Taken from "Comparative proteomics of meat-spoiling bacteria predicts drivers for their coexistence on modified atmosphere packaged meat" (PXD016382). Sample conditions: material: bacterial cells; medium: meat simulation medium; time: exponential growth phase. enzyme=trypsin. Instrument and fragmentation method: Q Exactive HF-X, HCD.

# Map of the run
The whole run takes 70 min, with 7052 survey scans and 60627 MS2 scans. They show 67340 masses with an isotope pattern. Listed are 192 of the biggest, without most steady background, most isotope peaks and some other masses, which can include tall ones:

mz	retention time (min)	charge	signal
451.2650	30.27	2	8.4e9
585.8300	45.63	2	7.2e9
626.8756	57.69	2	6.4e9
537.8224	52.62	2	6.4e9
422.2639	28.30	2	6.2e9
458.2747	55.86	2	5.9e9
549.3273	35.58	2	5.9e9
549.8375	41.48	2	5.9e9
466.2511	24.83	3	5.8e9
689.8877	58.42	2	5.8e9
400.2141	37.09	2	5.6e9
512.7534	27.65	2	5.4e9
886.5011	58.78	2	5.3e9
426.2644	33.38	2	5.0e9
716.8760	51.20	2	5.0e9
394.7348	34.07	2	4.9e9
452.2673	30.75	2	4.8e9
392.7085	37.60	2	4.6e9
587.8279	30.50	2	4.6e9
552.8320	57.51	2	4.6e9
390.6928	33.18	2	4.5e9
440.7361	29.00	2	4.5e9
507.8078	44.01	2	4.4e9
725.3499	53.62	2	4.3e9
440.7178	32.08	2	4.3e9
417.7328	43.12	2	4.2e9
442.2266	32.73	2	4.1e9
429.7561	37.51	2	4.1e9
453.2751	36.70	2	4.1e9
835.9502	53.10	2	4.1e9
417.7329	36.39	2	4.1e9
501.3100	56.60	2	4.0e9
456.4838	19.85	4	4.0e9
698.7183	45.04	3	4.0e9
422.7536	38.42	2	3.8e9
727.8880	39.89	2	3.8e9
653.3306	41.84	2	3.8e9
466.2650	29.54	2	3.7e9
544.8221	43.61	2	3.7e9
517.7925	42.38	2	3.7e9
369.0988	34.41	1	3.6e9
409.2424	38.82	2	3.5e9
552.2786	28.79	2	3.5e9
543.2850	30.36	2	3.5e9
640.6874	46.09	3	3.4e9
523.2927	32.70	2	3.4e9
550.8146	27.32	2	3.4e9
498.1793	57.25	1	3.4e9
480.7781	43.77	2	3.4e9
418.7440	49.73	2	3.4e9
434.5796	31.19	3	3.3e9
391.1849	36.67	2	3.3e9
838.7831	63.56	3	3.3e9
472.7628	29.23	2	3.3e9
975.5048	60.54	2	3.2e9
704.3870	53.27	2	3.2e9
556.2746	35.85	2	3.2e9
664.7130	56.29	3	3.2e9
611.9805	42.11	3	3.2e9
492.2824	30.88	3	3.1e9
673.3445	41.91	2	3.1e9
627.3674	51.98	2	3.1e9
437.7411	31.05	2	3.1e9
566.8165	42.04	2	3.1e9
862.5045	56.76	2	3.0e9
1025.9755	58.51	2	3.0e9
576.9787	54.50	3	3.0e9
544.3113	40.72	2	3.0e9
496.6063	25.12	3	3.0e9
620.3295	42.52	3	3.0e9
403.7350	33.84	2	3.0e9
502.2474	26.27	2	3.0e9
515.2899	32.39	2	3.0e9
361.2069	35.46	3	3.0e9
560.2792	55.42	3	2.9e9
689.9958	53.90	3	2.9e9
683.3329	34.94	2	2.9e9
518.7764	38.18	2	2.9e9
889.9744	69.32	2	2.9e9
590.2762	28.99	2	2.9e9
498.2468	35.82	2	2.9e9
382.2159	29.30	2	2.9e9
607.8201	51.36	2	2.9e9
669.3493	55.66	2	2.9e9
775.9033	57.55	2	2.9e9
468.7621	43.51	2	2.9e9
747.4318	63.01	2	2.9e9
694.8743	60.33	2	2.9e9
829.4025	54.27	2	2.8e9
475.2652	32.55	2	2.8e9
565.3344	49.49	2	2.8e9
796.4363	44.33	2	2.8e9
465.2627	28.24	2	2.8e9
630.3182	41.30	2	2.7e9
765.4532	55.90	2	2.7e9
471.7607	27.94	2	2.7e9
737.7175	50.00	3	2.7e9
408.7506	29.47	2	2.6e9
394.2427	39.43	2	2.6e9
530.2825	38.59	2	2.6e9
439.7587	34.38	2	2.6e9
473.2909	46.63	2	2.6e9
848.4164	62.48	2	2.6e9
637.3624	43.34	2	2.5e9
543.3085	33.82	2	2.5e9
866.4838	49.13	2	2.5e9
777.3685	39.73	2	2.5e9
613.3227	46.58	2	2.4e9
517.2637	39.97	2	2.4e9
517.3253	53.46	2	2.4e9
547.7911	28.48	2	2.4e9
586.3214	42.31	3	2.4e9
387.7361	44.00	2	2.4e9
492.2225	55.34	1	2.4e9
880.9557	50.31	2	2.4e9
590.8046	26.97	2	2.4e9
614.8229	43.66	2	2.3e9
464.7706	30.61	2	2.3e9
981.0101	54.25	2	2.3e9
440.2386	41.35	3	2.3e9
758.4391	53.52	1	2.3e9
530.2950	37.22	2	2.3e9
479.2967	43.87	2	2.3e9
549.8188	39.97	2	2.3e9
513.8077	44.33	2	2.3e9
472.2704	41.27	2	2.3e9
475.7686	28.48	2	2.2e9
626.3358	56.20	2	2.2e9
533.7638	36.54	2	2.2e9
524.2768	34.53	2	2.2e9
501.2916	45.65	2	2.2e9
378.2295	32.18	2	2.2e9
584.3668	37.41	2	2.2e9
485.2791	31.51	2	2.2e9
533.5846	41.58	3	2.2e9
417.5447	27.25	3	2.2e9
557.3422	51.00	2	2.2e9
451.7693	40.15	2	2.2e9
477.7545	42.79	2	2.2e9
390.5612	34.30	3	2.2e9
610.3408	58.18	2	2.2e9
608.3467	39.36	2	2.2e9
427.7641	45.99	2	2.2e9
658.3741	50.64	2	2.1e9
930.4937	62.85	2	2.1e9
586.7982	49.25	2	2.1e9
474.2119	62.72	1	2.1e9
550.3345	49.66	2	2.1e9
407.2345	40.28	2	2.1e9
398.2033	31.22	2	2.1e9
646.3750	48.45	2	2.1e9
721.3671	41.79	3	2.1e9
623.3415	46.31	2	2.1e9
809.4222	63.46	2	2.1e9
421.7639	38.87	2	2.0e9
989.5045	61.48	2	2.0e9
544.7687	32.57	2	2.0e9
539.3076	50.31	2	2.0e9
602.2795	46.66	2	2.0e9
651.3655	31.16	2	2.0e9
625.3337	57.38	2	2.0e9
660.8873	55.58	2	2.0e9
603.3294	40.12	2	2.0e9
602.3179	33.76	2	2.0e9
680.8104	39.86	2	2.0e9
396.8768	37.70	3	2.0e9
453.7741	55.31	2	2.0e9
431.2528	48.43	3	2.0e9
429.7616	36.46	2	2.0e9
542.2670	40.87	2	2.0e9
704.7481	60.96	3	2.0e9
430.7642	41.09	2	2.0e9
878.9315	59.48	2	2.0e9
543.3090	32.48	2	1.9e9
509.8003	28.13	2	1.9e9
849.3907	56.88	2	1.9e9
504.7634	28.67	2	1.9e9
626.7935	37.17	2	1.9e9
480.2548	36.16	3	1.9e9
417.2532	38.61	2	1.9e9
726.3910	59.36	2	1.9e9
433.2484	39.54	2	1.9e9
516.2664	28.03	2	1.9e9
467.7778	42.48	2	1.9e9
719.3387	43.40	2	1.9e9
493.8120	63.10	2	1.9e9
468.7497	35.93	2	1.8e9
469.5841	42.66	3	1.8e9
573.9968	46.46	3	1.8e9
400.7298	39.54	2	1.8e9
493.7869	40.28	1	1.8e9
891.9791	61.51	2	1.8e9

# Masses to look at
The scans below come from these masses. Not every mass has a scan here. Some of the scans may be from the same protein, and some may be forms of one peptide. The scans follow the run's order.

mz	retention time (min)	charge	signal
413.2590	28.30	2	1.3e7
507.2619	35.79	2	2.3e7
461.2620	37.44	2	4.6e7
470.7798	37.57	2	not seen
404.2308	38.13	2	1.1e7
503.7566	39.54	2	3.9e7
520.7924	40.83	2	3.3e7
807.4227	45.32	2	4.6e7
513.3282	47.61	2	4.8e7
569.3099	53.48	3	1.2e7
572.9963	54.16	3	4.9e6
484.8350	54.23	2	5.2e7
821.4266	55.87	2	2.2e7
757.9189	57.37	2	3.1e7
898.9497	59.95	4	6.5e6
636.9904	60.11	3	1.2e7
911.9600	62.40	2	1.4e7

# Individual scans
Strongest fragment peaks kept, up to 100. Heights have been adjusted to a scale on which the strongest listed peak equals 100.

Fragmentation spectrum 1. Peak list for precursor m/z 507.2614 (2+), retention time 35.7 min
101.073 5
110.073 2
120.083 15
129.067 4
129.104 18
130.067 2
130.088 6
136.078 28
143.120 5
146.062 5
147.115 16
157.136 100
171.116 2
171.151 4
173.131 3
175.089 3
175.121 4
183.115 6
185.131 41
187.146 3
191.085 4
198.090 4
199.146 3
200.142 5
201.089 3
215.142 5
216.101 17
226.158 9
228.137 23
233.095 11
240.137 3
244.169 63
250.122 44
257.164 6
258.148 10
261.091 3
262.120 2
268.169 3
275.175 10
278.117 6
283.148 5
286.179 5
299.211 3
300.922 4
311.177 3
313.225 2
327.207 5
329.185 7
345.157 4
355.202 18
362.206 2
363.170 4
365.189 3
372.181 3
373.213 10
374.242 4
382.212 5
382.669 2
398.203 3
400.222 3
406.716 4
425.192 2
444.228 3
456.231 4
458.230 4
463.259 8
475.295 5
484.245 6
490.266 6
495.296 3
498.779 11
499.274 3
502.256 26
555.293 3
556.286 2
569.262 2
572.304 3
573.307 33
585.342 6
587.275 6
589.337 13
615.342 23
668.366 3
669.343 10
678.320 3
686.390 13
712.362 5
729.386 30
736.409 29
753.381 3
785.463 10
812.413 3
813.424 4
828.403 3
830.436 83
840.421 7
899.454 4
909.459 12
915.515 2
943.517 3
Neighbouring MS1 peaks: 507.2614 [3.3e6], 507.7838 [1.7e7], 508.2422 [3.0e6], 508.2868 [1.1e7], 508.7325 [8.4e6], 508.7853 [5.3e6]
Identified fragments: 147.115 is y1; 275.175 is y2; 374.242 is y3; 475.295 is y4; 589.337 is y5; 736.409 is y6; 278.117 is b2; 425.192 is b3; 129.104 is y1-H2O; 130.088 is y1-NH3; 257.164 is y2-H2O; 258.148 is y2-NH3; 261.091 is b2-NH3; 250.122 is a2; 101.073 is Q immonium; 120.083 is F immonium; 136.078 is Y immonium
First choice: NYFNTVQK (almost certain)
From: Histidinol-phosphatase (hisJ, A0AB35FY73)
Likely interfering peptide: GAVVLPNGTGK (2+), giving 129.067 is b2; 228.137 is b3; 327.207 is b4; 362.206 is y4; 573.307 is y6; 686.390 is y7; 785.463 is y8

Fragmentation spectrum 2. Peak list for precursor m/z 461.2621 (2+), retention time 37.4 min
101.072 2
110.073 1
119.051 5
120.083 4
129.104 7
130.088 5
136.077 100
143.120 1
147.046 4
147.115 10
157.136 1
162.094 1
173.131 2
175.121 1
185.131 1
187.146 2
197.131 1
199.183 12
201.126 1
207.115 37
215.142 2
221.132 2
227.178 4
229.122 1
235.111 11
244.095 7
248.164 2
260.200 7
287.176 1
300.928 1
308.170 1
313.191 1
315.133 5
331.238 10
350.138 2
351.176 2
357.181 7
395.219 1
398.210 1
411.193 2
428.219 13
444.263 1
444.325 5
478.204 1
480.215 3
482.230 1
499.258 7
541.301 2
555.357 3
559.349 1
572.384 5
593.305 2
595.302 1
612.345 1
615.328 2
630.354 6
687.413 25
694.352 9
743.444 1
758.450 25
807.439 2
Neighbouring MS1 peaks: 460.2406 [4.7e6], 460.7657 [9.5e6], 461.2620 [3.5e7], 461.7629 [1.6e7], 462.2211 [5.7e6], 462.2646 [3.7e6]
Identified fragments: 147.115 is y1; 260.200 is y2; 331.238 is y3; 444.325 is y4; 572.384 is y5; 687.413 is y6; 758.450 is y7; 235.111 is b2; 350.138 is b3; 478.204 is b4; 129.104 is y1-H2O; 130.088 is y1-NH3; 555.357 is y5-NH3; 207.115 is a2; 157.136 is internal IA-CO; 185.131 is internal IA; 244.095 is internal DQ; 313.191 is internal QIA; 315.133 is internal ADQ; 357.181 is internal DQI; 428.219 is internal ADQI; 101.072 is Q immonium; 136.077 is Y immonium
First choice: YADQIAIK (almost certain)
From: Histidinol-phosphatase (hisJ, A0AB35FY73)

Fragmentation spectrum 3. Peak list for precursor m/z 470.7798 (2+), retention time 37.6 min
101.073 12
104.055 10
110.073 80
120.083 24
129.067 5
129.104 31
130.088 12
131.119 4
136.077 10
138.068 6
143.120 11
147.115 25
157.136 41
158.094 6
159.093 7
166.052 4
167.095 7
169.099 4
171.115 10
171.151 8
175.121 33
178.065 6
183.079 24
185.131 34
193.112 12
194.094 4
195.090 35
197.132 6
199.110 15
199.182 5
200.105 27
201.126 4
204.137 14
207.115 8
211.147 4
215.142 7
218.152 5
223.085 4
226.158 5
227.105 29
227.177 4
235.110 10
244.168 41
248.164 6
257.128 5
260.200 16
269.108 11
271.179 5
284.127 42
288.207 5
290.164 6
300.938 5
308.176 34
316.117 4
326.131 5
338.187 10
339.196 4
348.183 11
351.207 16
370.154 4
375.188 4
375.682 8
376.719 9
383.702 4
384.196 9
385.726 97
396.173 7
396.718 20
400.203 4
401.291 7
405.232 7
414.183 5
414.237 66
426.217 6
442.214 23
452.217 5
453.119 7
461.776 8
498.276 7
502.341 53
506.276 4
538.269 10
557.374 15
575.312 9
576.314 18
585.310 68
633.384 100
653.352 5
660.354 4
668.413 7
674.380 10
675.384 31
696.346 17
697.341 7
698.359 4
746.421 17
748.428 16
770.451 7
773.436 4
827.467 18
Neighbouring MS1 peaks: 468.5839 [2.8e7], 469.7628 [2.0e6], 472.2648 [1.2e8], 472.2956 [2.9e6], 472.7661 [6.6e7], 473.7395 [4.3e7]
Identified fragments: 175.121 is y1; 288.207 is y2; 401.291 is y3; 502.341 is y4; 633.384 is y5; 770.451 is y6; 385.726 is y6^2; 827.467 is y7; 414.237 is y7^2; 171.115 is b2; 308.176 is b3; 653.352 is b6; 158.094 is y1-NH3; 271.179 is y2-NH3; 376.719 is y6-H2O^2; 405.232 is y7-H2O^2; 290.164 is b3-H2O; 748.428 is b7-H2O; 143.120 is a2; 461.776 is p-H2O^2; 326.131 is internal GHM; 104.055 is M immonium; 110.073 is H immonium
First choice: IGHMTLIR (almost certain)
From: Histidinol-phosphatase (hisJ, A0AB35FY73)

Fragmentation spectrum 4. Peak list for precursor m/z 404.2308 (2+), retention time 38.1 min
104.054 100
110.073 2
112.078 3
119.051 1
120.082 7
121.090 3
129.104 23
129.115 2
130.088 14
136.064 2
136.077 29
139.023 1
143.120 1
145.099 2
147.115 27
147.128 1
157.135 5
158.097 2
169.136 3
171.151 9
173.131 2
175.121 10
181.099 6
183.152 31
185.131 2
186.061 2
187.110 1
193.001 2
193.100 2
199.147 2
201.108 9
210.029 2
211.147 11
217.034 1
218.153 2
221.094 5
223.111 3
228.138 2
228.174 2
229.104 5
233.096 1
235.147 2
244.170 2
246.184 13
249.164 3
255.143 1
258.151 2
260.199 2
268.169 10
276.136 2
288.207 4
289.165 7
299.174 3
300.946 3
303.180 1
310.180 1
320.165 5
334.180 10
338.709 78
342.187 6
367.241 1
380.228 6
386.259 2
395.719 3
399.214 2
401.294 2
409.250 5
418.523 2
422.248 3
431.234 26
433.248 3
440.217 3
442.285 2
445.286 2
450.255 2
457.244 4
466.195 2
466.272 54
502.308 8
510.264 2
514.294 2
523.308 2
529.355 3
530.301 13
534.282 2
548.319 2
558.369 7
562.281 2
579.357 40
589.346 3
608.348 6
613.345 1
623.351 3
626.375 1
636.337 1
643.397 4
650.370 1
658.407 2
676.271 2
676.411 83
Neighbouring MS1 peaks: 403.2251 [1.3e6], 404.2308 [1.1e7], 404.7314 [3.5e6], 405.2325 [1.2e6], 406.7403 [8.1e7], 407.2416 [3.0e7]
Identified fragments: 147.115 is y1; 246.184 is y2; 409.250 is y3; 466.272 is y4; 579.357 is y5; 676.411 is y6; 338.709 is y6^2; 229.104 is b2; 342.187 is b3; 399.214 is b4; 562.281 is b5; 129.104 is y1-H2O; 130.088 is y1-NH3; 228.174 is y2-H2O; 201.108 is a2; 534.282 is a5; 395.719 is p-NH3^2; 183.152 is internal PI-CO; 193.100 is internal GY-CO; 211.147 is internal PI; 221.094 is internal GY; 268.169 is internal PIG; 320.165 is internal GYV; 334.180 is internal IGY; 431.234 is internal PIGY; 433.248 is internal IGYV; 530.301 is internal PIGYV; 104.054 is M immonium; 136.077 is Y immonium
First choice: MPIGYVK (almost certain)
From: D-alanine--D-alanyl carrier protein ligase (dltA, A0ABP2B4D5)

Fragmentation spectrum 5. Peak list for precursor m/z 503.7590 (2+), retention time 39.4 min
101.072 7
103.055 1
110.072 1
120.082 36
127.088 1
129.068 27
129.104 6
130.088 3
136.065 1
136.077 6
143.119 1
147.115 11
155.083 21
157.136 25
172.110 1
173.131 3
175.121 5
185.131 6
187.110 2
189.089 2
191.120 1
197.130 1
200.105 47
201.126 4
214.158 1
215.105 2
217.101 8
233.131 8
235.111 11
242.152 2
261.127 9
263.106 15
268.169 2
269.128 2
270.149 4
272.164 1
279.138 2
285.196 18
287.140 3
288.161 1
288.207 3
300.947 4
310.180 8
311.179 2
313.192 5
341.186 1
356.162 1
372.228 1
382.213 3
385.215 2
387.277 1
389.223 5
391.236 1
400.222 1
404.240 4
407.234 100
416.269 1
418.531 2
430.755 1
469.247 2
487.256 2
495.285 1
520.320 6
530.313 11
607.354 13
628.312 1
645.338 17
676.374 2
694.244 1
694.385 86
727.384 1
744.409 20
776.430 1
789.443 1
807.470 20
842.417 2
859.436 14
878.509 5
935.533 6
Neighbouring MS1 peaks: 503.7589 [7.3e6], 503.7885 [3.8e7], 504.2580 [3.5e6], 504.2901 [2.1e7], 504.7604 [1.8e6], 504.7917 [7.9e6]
Identified fragments: 175.121 is y1; 288.207 is y2; 416.269 is y3; 530.313 is y4; 645.338 is y5; 744.409 is y6; 859.436 is y7; 263.106 is b2; 628.312 is y5-NH3; 727.384 is y6-NH3; 842.417 is y7-NH3; 235.111 is a2; 101.072 is Q immonium; 120.082 is F immonium
First choice: FDVDNQLR (almost certain)
From: Histidinol-phosphatase (hisJ, A0AB35FY73)
Likely interfering peptide: AGAISSIPYK (2+), giving 129.068 is b2; 147.115 is y1; 200.105 is b3; 310.180 is y2; 313.192 is b4; 400.222 is b5; 407.234 is y3; 487.256 is b6; 520.320 is y4; 607.354 is y5; 694.385 is y6; 807.470 is y7; 878.509 is y8; 935.533 is y9

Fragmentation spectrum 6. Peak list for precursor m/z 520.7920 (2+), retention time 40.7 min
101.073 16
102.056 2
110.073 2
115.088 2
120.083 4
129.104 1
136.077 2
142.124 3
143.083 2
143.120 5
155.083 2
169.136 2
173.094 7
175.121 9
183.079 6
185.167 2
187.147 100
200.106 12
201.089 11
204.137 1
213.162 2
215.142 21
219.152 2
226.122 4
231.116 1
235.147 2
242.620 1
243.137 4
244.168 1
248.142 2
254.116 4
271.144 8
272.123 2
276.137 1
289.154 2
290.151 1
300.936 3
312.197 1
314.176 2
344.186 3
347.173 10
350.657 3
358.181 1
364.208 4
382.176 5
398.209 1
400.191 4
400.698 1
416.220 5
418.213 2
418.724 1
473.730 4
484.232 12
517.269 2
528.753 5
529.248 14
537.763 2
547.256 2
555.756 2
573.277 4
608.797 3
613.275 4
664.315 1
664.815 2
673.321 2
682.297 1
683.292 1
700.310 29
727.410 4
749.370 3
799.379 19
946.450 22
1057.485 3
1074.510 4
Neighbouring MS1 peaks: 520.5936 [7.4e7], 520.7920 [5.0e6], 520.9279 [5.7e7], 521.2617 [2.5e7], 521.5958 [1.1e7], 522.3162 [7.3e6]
Identified fragments: 204.137 is y2; 416.220 is y4; 517.269 is y5; 727.410 is y7; 364.208 is y7^2; 201.089 is b2; 314.176 is b3; 129.104 is y1-H2O; 398.209 is y4-H2O; 183.079 is b2-H2O; 102.056 is a1; 173.094 is a2
First choice: EALPLTPN(deam)GK (about even)
From: D-alanine--D-alanyl carrier protein ligase (dltA, A0ABP2B4D5), if the peptide is right

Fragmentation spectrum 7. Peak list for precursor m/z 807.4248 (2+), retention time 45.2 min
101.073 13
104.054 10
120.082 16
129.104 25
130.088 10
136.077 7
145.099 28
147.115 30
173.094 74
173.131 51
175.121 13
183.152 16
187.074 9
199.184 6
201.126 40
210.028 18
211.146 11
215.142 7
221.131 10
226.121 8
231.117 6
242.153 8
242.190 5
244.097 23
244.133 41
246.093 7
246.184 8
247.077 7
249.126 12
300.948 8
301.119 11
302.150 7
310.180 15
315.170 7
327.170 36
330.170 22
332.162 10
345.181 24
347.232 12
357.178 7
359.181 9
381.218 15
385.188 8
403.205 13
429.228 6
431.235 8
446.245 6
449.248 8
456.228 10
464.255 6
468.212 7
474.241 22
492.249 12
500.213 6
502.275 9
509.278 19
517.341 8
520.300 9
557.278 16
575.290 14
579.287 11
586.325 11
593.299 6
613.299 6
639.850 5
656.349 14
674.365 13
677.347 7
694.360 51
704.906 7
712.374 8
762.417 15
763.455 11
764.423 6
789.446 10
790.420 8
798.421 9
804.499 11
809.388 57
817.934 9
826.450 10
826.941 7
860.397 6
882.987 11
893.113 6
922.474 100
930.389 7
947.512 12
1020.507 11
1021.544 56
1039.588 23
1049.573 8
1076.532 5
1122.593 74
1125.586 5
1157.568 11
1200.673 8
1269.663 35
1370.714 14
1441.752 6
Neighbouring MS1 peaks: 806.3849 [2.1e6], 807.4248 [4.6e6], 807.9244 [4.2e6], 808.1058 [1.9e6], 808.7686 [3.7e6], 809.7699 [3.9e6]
Identified fragments: 147.115 is y1; 310.180 is y2; 381.218 is y3; 509.278 is y4; 694.360 is y6; 809.388 is y7; 922.474 is y8; 1021.544 is y9; 1122.593 is y10; 1269.663 is y11; 1370.714 is y12; 1441.752 is y13; 173.094 is b2; 244.133 is b3; 345.181 is b4; 492.249 is b5; 593.299 is b6; 129.104 is y1-H2O; 130.088 is y1-NH3; 502.275 is y9-H2O^2; 677.347 is y12-NH3^2; 712.374 is y13-H2O^2; 226.121 is b3-H2O; 327.170 is b4-H2O; 474.241 is b5-H2O; 575.290 is b6-H2O; 674.365 is b7-H2O; 145.099 is a2; 464.255 is a5; 798.421 is p-H2O^2; 173.131 is internal TV-CO; 201.126 is internal TV; 221.131 is internal TF-CO; 231.117 is internal TF-H2O; 249.126 is internal TF; 301.119 is internal DGQ; 385.188 is internal GQQA; 449.248 is internal TFTV; 101.073 is Q immonium; 120.082 is F immonium; 136.077 is Y immonium
First choice: TAATFTVIDGQQAYK (almost certain)
From: D-alanine--D-alanyl carrier protein ligase (dltA, A0ABP2B4D5)

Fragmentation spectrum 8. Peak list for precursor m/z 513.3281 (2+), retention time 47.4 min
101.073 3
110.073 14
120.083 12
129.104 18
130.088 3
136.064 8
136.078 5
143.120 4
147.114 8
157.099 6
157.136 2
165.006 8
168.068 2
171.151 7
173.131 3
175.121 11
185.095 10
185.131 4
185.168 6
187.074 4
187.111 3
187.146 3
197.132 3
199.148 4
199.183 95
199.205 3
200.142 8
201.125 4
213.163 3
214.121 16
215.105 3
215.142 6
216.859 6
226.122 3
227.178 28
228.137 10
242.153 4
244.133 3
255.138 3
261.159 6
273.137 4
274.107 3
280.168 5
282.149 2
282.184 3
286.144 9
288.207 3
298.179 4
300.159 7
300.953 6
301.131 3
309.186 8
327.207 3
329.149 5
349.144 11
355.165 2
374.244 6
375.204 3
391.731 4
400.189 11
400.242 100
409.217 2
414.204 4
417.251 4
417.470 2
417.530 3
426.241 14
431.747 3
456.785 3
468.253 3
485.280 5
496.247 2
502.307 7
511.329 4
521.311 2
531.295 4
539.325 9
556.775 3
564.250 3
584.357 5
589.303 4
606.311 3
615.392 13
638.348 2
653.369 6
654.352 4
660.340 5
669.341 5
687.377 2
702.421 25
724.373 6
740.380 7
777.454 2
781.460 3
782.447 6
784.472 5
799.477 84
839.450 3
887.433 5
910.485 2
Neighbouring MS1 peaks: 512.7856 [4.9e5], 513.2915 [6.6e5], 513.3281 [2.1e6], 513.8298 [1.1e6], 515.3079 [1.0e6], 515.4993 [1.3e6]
Identified fragments: 147.114 is y1; 261.159 is y2; 374.244 is y3; 502.307 is y4; 615.392 is y5; 702.421 is y6; 799.477 is y7; 400.242 is y7^2; 456.785 is y8^2; 227.178 is b2; 129.104 is y1-H2O; 130.088 is y1-NH3; 244.133 is y2-NH3; 485.280 is y4-NH3; 781.460 is y7-H2O; 782.447 is y7-NH3; 391.731 is y7-NH3^2; 199.183 is a2; 157.099 is internal PS-CO; 173.131 is internal SL-CO; 185.095 is internal PS; 200.142 is internal LN-CO; 201.125 is internal SL; 228.137 is internal LN; 242.153 is internal LQ; 280.168 is internal LPS-H2O; 298.179 is internal LPS; 426.241 is internal PSLQ; 539.325 is internal PSLQL; 653.369 is internal PSLQLN; 101.073 is Q immonium
First choice: ILPSLQLNK (almost certain)
From: D-alanine--D-alanyl carrier protein ligase (dltA, A0ABP2B4D5)

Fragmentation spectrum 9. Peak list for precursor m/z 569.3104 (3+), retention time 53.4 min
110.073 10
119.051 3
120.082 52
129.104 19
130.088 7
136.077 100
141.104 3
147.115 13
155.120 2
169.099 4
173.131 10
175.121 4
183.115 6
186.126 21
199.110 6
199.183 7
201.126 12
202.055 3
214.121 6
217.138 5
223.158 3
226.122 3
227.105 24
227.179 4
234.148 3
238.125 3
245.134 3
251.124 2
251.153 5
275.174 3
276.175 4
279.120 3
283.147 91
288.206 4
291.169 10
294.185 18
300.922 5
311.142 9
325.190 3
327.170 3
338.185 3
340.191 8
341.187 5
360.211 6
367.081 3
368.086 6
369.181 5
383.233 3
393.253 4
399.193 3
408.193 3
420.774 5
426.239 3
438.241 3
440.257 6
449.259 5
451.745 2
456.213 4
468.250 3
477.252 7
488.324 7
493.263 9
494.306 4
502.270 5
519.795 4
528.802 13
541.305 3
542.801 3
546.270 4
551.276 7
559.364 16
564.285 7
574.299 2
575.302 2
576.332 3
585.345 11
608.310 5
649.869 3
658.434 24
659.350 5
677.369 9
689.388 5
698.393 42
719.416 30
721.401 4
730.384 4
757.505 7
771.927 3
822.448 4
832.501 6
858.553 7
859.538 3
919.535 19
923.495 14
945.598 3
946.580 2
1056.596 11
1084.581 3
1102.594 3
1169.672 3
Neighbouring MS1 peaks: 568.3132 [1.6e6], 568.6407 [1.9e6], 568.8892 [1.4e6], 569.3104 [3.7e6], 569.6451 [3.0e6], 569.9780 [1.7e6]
Identified fragments: 147.115 is y1; 294.185 is y2; 393.253 is y3; 494.306 is y4; 719.416 is y6; 360.211 is y6^2; 832.501 is y7; 919.535 is y8; 1056.596 is y9; 528.802 is y9^2; 1169.672 is y10; 585.345 is y10^2; 649.869 is y11^2; 698.393 is y12^2; 771.927 is y13^2; 311.142 is b2; 408.193 is b3; 129.104 is y1-H2O; 130.088 is y1-NH3; 276.175 is y2-H2O; 519.795 is y9-H2O^2; 689.388 is y12-H2O^2; 283.147 is a2; 173.131 is internal SL-CO; 183.115 is internal SL-H2O; 199.110 is internal PE-CO; 201.126 is internal SL; 223.158 is internal IH-CO; 226.122 is internal PQ; 227.105 is internal PE; 251.153 is internal IH; 327.170 is internal PQT; 338.185 is internal IHS; 340.191 is internal PEI; 426.239 is internal SLPQ; 440.257 is internal LPQT; 477.252 is internal PEIH; 564.285 is internal PEIHS; 677.369 is internal PEIHSL; 110.073 is H immonium; 120.082 is F immonium; 136.077 is Y immonium
First choice: YFPEIHSLPQTVFK (almost certain)
From: Histidinol-phosphatase (hisJ, A0AB35FY73)

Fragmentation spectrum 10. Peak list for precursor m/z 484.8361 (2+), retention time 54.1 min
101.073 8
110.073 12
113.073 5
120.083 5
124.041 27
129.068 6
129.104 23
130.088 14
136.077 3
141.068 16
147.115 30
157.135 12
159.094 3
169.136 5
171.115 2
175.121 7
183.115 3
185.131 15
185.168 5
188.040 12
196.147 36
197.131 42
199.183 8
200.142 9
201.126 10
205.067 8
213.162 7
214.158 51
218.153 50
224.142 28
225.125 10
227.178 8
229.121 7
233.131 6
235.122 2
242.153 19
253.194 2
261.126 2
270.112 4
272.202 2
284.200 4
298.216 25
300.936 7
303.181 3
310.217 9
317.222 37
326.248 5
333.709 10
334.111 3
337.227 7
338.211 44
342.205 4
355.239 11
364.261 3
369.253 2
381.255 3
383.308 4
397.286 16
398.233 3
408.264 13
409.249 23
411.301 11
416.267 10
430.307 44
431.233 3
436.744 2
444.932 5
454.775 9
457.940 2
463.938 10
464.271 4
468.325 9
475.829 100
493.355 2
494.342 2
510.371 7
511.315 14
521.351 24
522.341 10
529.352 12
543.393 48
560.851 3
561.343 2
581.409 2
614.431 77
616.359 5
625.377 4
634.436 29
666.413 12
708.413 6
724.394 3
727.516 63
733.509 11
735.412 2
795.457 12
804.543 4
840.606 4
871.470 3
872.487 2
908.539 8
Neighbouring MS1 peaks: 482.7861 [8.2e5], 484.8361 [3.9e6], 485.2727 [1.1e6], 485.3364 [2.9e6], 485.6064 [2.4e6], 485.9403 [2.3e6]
Identified fragments: 147.115 is y1; 218.153 is y2; 317.222 is y3; 430.307 is y4; 543.393 is y5; 272.202 is y5^2; 614.431 is y6; 727.516 is y7; 364.261 is y7^2; 840.606 is y8; 242.153 is b2; 355.239 is b3; 129.104 is y1-H2O; 130.088 is y1-NH3; 200.142 is y2-H2O; 201.126 is y2-NH3; 224.142 is b2-H2O; 225.125 is b2-NH3; 337.227 is b3-H2O; 338.211 is b3-NH3; 408.264 is b4-H2O; 409.249 is b4-NH3; 521.351 is b5-H2O; 634.436 is b6-H2O; 733.509 is b7-H2O; 804.543 is b8-H2O; 101.073 is a1; 214.158 is a2; 475.829 is p-H2O^2; 157.135 is internal LA-CO; 171.115 is internal VA; 185.131 is internal LA; 185.168 is internal IV-CO; 199.183 is internal LL-CO; 213.162 is internal IV; 227.178 is internal LL; 284.200 is internal IVA; 298.216 is internal LLA; 326.248 is internal IIV; 397.286 is internal AIIV; 411.301 is internal LLAI
First choice: QLLAIIVAK (almost certain)
From: D-alanine--D-alanyl carrier protein ligase (dltA, A0ABP2B4D5)

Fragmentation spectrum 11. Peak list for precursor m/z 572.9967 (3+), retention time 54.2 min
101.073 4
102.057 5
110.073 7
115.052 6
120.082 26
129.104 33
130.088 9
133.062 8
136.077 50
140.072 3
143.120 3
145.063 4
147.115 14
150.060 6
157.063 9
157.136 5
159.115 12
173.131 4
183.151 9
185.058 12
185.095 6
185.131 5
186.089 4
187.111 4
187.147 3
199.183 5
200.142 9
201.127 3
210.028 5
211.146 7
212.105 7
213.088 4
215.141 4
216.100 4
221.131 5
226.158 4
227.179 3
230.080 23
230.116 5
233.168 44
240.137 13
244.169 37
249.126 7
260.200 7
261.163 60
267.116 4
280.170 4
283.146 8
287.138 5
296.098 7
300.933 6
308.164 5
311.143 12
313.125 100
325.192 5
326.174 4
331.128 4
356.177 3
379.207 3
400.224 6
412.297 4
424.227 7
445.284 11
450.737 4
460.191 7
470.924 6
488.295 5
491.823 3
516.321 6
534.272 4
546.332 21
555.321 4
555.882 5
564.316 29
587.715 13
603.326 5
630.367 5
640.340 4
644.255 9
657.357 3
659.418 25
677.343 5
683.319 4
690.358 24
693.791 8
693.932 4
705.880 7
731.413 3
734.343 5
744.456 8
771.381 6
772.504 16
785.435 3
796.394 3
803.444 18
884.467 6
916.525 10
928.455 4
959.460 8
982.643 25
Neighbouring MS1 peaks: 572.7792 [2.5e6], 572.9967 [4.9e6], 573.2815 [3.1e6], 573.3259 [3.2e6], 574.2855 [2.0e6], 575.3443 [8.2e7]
Identified fragments: 147.115 is y1; 260.200 is y2; 445.284 is y4; 546.332 is y5; 659.418 is y6; 772.504 is y7; 982.643 is y9; 491.823 is y9^2; 693.932 is y12^2; 744.456 is y13^2; 230.080 is b2; 331.128 is b3; 129.104 is y1-H2O; 130.088 is y1-NH3; 460.191 is b4-H2O; 928.455 is b8-NH3; 287.138 is internal TNA; 400.224 is internal LTNA; 102.057 is E immonium; 120.082 is F immonium
First choice: NN(deam)TFEKPILLTNAIK (about even); else N(deam)NTFEKPILLTNAIK (about even)
From: D-alanine--D-alanyl carrier protein ligase (dltA, A0ABP2B4D5)

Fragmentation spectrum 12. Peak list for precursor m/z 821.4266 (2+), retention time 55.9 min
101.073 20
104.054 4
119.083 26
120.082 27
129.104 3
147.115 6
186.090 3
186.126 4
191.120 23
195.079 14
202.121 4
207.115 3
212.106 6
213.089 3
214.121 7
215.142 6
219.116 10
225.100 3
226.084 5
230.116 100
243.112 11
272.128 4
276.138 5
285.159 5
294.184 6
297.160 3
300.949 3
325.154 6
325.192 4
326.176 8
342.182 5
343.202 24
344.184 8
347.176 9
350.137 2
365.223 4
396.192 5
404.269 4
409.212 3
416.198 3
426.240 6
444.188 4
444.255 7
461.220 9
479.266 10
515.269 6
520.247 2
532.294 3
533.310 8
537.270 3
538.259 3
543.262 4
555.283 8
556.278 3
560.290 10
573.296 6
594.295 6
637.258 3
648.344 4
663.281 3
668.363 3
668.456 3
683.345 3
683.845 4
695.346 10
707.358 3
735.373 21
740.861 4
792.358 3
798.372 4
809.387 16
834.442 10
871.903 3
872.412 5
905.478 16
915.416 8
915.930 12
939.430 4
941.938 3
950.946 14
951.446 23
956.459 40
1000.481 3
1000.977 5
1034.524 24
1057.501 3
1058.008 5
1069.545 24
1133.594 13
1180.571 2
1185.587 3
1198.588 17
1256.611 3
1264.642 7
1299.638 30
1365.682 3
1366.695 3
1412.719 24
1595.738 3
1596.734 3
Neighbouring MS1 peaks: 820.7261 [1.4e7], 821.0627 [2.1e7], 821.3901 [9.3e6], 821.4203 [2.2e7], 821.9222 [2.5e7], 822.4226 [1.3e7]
Identified fragments: 147.115 is y1; 294.184 is y2; 365.223 is y3; 479.266 is y4; 594.295 is y5; 695.346 is y6; 809.387 is y7; 956.459 is y8; 1069.545 is y9; 1198.588 is y10; 1299.638 is y11; 1412.719 is y12; 230.116 is b2; 343.202 is b3; 444.255 is b4; 573.296 is b5; 129.104 is y1-H2O; 792.358 is y7-NH3; 396.192 is y7-H2O^2; 939.430 is y8-NH3; 1180.571 is y10-H2O; 212.106 is b2-H2O; 213.089 is b2-NH3; 325.192 is b3-H2O; 326.176 is b3-NH3; 426.240 is b4-H2O; 555.283 is b5-H2O; 668.363 is b6-H2O; 202.121 is a2; 186.090 is internal NA; 215.142 is internal LT; 344.184 is internal LTE; 101.073 is Q immonium; 120.082 is F immonium
First choice: TQLTEIFNTDNAFK (highly likely)
From: a variant or close relative of D-alanine--D-alanyl carrier protein ligase (dltA, A0ABP2B4D5)
Likely interfering peptide: AFQNVASFDDTMVEAVSDETRK (3+), giving 219.116 is b2; 347.176 is b3; 404.269 is y3; 461.220 is b4; 533.310 is y4; 560.290 is b5; 735.373 is y6; 834.442 is y7; 905.478 is y8; 1034.524 is y9; 1133.594 is y10; 1264.642 is y11; 1365.682 is y12; 1595.738 is y14

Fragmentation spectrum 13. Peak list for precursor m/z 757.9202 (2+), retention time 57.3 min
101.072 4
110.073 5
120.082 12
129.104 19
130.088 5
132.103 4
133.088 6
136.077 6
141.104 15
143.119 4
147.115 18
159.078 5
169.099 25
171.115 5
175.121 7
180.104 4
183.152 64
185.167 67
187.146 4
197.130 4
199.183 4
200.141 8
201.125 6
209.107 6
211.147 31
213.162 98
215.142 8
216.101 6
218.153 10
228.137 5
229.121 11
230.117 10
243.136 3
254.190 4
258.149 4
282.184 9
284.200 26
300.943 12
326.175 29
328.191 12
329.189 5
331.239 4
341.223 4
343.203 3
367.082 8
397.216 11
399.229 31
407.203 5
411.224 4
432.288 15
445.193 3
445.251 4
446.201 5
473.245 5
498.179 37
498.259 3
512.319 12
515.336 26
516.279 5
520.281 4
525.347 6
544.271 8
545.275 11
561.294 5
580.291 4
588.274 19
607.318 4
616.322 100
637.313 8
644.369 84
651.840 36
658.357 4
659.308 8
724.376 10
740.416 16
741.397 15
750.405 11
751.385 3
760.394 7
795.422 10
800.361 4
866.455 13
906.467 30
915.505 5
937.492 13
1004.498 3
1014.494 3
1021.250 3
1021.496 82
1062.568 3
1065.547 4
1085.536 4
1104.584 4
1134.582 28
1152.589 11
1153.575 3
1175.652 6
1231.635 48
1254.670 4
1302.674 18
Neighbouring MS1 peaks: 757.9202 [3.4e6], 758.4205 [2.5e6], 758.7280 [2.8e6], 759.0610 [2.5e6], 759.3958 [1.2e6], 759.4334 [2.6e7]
Identified fragments: 147.115 is y1; 218.153 is y2; 331.239 is y3; 432.288 is y4; 644.369 is y6; 906.467 is y8; 1021.496 is y9; 1134.582 is y10; 1231.635 is y11; 616.322 is y11^2; 1302.674 is y12; 651.840 is y12^2; 213.162 is b2; 284.200 is b3; 129.104 is y1-H2O; 130.088 is y1-NH3; 200.141 is y2-H2O; 201.125 is y2-NH3; 607.318 is y11-H2O^2; 1065.547 is b10-H2O; 185.167 is a2; 141.104 is internal AP-CO; 143.119 is internal VA-CO; 169.099 is internal AP; 171.115 is internal VA; 183.152 is internal PI-CO; 187.146 is internal TL-CO; 197.130 is internal TL-H2O; 211.147 is internal PI; 215.142 is internal TL; 229.121 is internal ID; 282.184 is internal API; 326.175 is internal PID; 397.216 is internal APID; 473.245 is internal PIDF; 498.259 is internal PDTLA; 588.274 is internal PIDFD; 120.082 is F immonium
First choice: LVAPIDFDPDTLAK (almost certain)
From: Histidinol-phosphatase (hisJ, A0AB35FY73)

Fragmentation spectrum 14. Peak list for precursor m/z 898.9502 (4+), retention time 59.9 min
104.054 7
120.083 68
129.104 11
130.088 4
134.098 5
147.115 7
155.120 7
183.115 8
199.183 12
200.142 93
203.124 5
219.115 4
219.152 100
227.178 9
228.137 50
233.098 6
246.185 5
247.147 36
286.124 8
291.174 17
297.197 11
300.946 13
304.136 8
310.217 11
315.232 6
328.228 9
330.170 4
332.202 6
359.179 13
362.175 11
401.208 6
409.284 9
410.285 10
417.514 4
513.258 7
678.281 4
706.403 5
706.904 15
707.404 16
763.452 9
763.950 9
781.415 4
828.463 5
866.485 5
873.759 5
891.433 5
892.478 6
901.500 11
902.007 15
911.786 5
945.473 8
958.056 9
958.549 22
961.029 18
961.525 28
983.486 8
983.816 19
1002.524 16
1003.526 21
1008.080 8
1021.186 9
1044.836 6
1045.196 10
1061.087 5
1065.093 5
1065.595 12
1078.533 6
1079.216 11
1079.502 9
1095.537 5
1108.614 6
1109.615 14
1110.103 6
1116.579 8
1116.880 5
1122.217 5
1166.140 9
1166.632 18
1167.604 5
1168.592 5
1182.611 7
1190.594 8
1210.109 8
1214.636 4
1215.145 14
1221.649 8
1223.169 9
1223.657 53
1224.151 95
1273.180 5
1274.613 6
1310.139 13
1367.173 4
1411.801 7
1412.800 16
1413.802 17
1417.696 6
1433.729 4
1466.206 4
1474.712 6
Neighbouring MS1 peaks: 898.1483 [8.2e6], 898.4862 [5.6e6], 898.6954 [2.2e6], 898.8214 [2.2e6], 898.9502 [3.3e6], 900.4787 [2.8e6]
Identified fragments: 147.115 is y1; 781.415 is y6; 1190.594 is y10; 891.433 is y15^2; 1095.537 is y19^2; 1210.109 is y21^2; 1274.613 is y22^2; 1310.139 is y23^2; 873.759 is y23^3; 1474.712 is y26^2; 983.486 is y26^3; 1021.186 is y27^3; 1044.836 is y28^3; 1078.533 is y29^3; 1122.217 is y30^3; 228.137 is b2; 359.179 is b3; 129.104 is y1-H2O; 130.088 is y1-NH3; 1466.206 is y26-NH3^2; 513.258 is b5-H2O; 200.142 is a2; 104.054 is M immonium; 983.816 is y26^3+i
First choice: NIMTAIDTIAETQGHTIAYDELGNTHTYEQLK with an M+1 precursor (highly likely)
From: D-alanine--D-alanyl carrier protein ligase (dltA, A0ABP2B4D5)

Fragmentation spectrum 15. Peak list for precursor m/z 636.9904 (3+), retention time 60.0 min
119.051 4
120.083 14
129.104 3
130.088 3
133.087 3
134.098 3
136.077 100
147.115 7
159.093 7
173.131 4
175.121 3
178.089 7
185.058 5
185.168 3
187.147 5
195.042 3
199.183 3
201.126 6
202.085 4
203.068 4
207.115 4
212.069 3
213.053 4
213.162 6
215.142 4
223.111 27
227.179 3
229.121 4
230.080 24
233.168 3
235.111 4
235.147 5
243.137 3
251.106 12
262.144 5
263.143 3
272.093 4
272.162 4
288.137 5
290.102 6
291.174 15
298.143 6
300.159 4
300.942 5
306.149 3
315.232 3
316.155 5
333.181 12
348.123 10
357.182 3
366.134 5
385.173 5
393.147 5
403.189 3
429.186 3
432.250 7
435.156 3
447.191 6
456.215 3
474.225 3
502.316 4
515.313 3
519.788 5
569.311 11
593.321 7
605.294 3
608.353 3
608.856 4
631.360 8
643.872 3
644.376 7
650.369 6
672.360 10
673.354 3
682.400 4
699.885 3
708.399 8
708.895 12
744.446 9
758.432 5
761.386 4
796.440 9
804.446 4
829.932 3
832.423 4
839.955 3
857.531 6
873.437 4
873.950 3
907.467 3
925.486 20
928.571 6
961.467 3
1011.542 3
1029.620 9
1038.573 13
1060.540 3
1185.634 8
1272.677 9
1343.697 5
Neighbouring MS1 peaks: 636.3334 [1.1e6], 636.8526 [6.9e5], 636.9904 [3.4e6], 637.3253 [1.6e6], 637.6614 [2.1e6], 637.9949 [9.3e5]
Identified fragments: 147.115 is y1; 262.144 is y2; 333.181 is y3; 432.250 is y4; 569.311 is y5; 682.400 is y6; 796.440 is y7; 925.486 is y8; 1038.573 is y9; 519.788 is y9^2; 1185.634 is y10; 593.321 is y10^2; 1272.677 is y11; 672.360 is y12^2; 829.932 is y15^2; 251.106 is b2; 366.134 is b3; 129.104 is y1-H2O; 130.088 is y1-NH3; 316.155 is y3-NH3; 907.467 is y8-H2O; 348.123 is b3-H2O; 435.156 is b4-H2O; 223.111 is a2; 173.131 is internal SL-CO; 185.058 is internal SD-H2O; 201.126 is internal SL; 203.068 is internal SD; 207.115 is internal SF-CO; 215.142 is internal IE-CO; 235.111 is internal SF; 243.137 is internal IE; 272.093 is internal SDS-H2O; 272.162 is internal SLA; 288.137 is internal ASF-H2O; 290.102 is internal SDS; 306.149 is internal ASF; 357.182 is internal IEN; 403.189 is internal SDSL; 120.083 is F immonium; 136.077 is Y immonium
First choice: YSDSLASFIENLHVADK (almost certain)
From: D-alanine--D-alanyl carrier protein ligase (dltA, A0ABP2B4D5)
Likely interfering peptide: DNYVEAWTALIEAQKR (3+), giving 175.121 is y1; 230.080 is b2; 393.147 is b3; 502.316 is y4; 631.360 is y5; 744.446 is y6; 857.531 is y7; 928.571 is y8; 1029.620 is y9

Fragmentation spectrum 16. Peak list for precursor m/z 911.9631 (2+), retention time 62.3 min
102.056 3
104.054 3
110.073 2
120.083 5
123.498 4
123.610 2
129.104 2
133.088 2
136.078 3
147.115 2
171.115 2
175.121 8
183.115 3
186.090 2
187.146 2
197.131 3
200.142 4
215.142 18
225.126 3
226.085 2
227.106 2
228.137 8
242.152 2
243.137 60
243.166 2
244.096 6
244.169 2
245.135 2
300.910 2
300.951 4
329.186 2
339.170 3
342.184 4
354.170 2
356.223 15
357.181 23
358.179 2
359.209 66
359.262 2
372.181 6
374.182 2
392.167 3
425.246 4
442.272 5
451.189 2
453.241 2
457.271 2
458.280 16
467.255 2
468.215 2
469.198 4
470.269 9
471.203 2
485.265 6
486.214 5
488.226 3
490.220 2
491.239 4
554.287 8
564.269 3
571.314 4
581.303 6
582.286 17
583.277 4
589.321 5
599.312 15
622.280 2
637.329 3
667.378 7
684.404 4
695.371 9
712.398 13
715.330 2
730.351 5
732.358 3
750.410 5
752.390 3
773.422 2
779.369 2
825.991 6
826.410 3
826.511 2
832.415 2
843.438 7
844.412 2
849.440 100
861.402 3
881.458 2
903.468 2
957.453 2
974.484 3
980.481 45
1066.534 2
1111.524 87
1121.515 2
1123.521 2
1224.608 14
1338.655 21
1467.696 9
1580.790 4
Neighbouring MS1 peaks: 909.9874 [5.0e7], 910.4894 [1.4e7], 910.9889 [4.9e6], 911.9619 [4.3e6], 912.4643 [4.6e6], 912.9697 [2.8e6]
Identified fragments: 175.121 is y1; 359.209 is y3; 458.280 is y4; 589.321 is y5; 752.390 is y6; 849.440 is y7; 980.481 is y8; 1111.524 is y9; 1224.608 is y10; 1338.655 is y11; 1467.696 is y12; 1580.790 is y13; 243.137 is b2; 356.223 is b3; 485.265 is b4; 599.312 is b5; 712.398 is b6; 843.438 is b7; 974.484 is b8; 342.184 is y3-NH3; 571.314 is y5-H2O; 832.415 is y7-NH3; 225.126 is b2-H2O; 467.255 is b4-H2O; 581.303 is b5-H2O; 582.286 is b5-NH3; 695.371 is b6-NH3; 826.410 is b7-NH3; 957.453 is b8-NH3; 215.142 is a2; 457.271 is a4; 684.404 is a6; 197.131 is internal VP; 200.142 is internal NI-CO; 226.085 is internal EN-H2O; 228.137 is internal NI; 244.096 is internal EN; 245.135 is internal IM; 339.170 is internal LEN-H2O; 354.170 is internal ELE-H2O; 357.181 is internal LEN; 372.181 is internal ELE; 392.167 is internal MPY; 470.269 is internal LENI; 488.226 is internal ENIM; 490.220 is internal NIMM; 491.239 is internal PYMV; 102.056 is E immonium; 104.054 is M immonium; 136.078 is Y immonium
First choice: LELENIMMPYMVPSR (almost certain)
From: a variant or close relative of D-alanine--D-alanyl carrier protein ligase (dltA, A0ABP2B4D5)

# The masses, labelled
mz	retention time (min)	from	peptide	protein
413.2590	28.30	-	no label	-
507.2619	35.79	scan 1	NYFNTVQK	hisJ
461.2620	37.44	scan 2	YADQIAIK	hisJ
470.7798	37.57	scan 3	IGHMTLIR	hisJ
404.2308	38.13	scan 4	MPIGYVK	dltA
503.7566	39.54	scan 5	FDVDNQLR	hisJ
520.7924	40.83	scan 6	EALPLTPN(deam)GK (uncertain)	dltA, if the peptide is right
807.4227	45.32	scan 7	TAATFTVIDGQQAYK	dltA
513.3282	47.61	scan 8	ILPSLQLNK	dltA
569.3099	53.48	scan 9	YFPEIHSLPQTVFK	hisJ
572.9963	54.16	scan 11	NN(deam)TFEKPILLTNAIK (site uncertain)	dltA
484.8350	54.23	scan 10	QLLAIIVAK	dltA
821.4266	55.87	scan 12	TQLTEIFNTDNAFK	a variant or close relative of dltA
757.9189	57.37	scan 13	LVAPIDFDPDTLAK	hisJ
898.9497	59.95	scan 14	NIMTAIDTIAETQGHTIAYDELGNTHTYEQLK with an M+1 precursor	dltA
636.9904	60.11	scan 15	YSDSLASFIENLHVADK	dltA
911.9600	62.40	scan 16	LELENIMMPYMVPSR	a variant or close relative of dltA

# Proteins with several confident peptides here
- Scans 1, 2, 3, 5, 9 and 13: 6 peptides of Histidinol-phosphatase (hisJ, A0AB35FY73). These scans cover residues 83-90, 132-167, 183-190 and 201-208 of its 283 residues.
- Scans 4, 7, 8, 10, 11, 12, 14, 15 and 16: 9 peptides of D-alanine--D-alanyl carrier protein ligase (dltA, A0ABP2B4D5) or of its close relatives. Scan 6 may belong here too.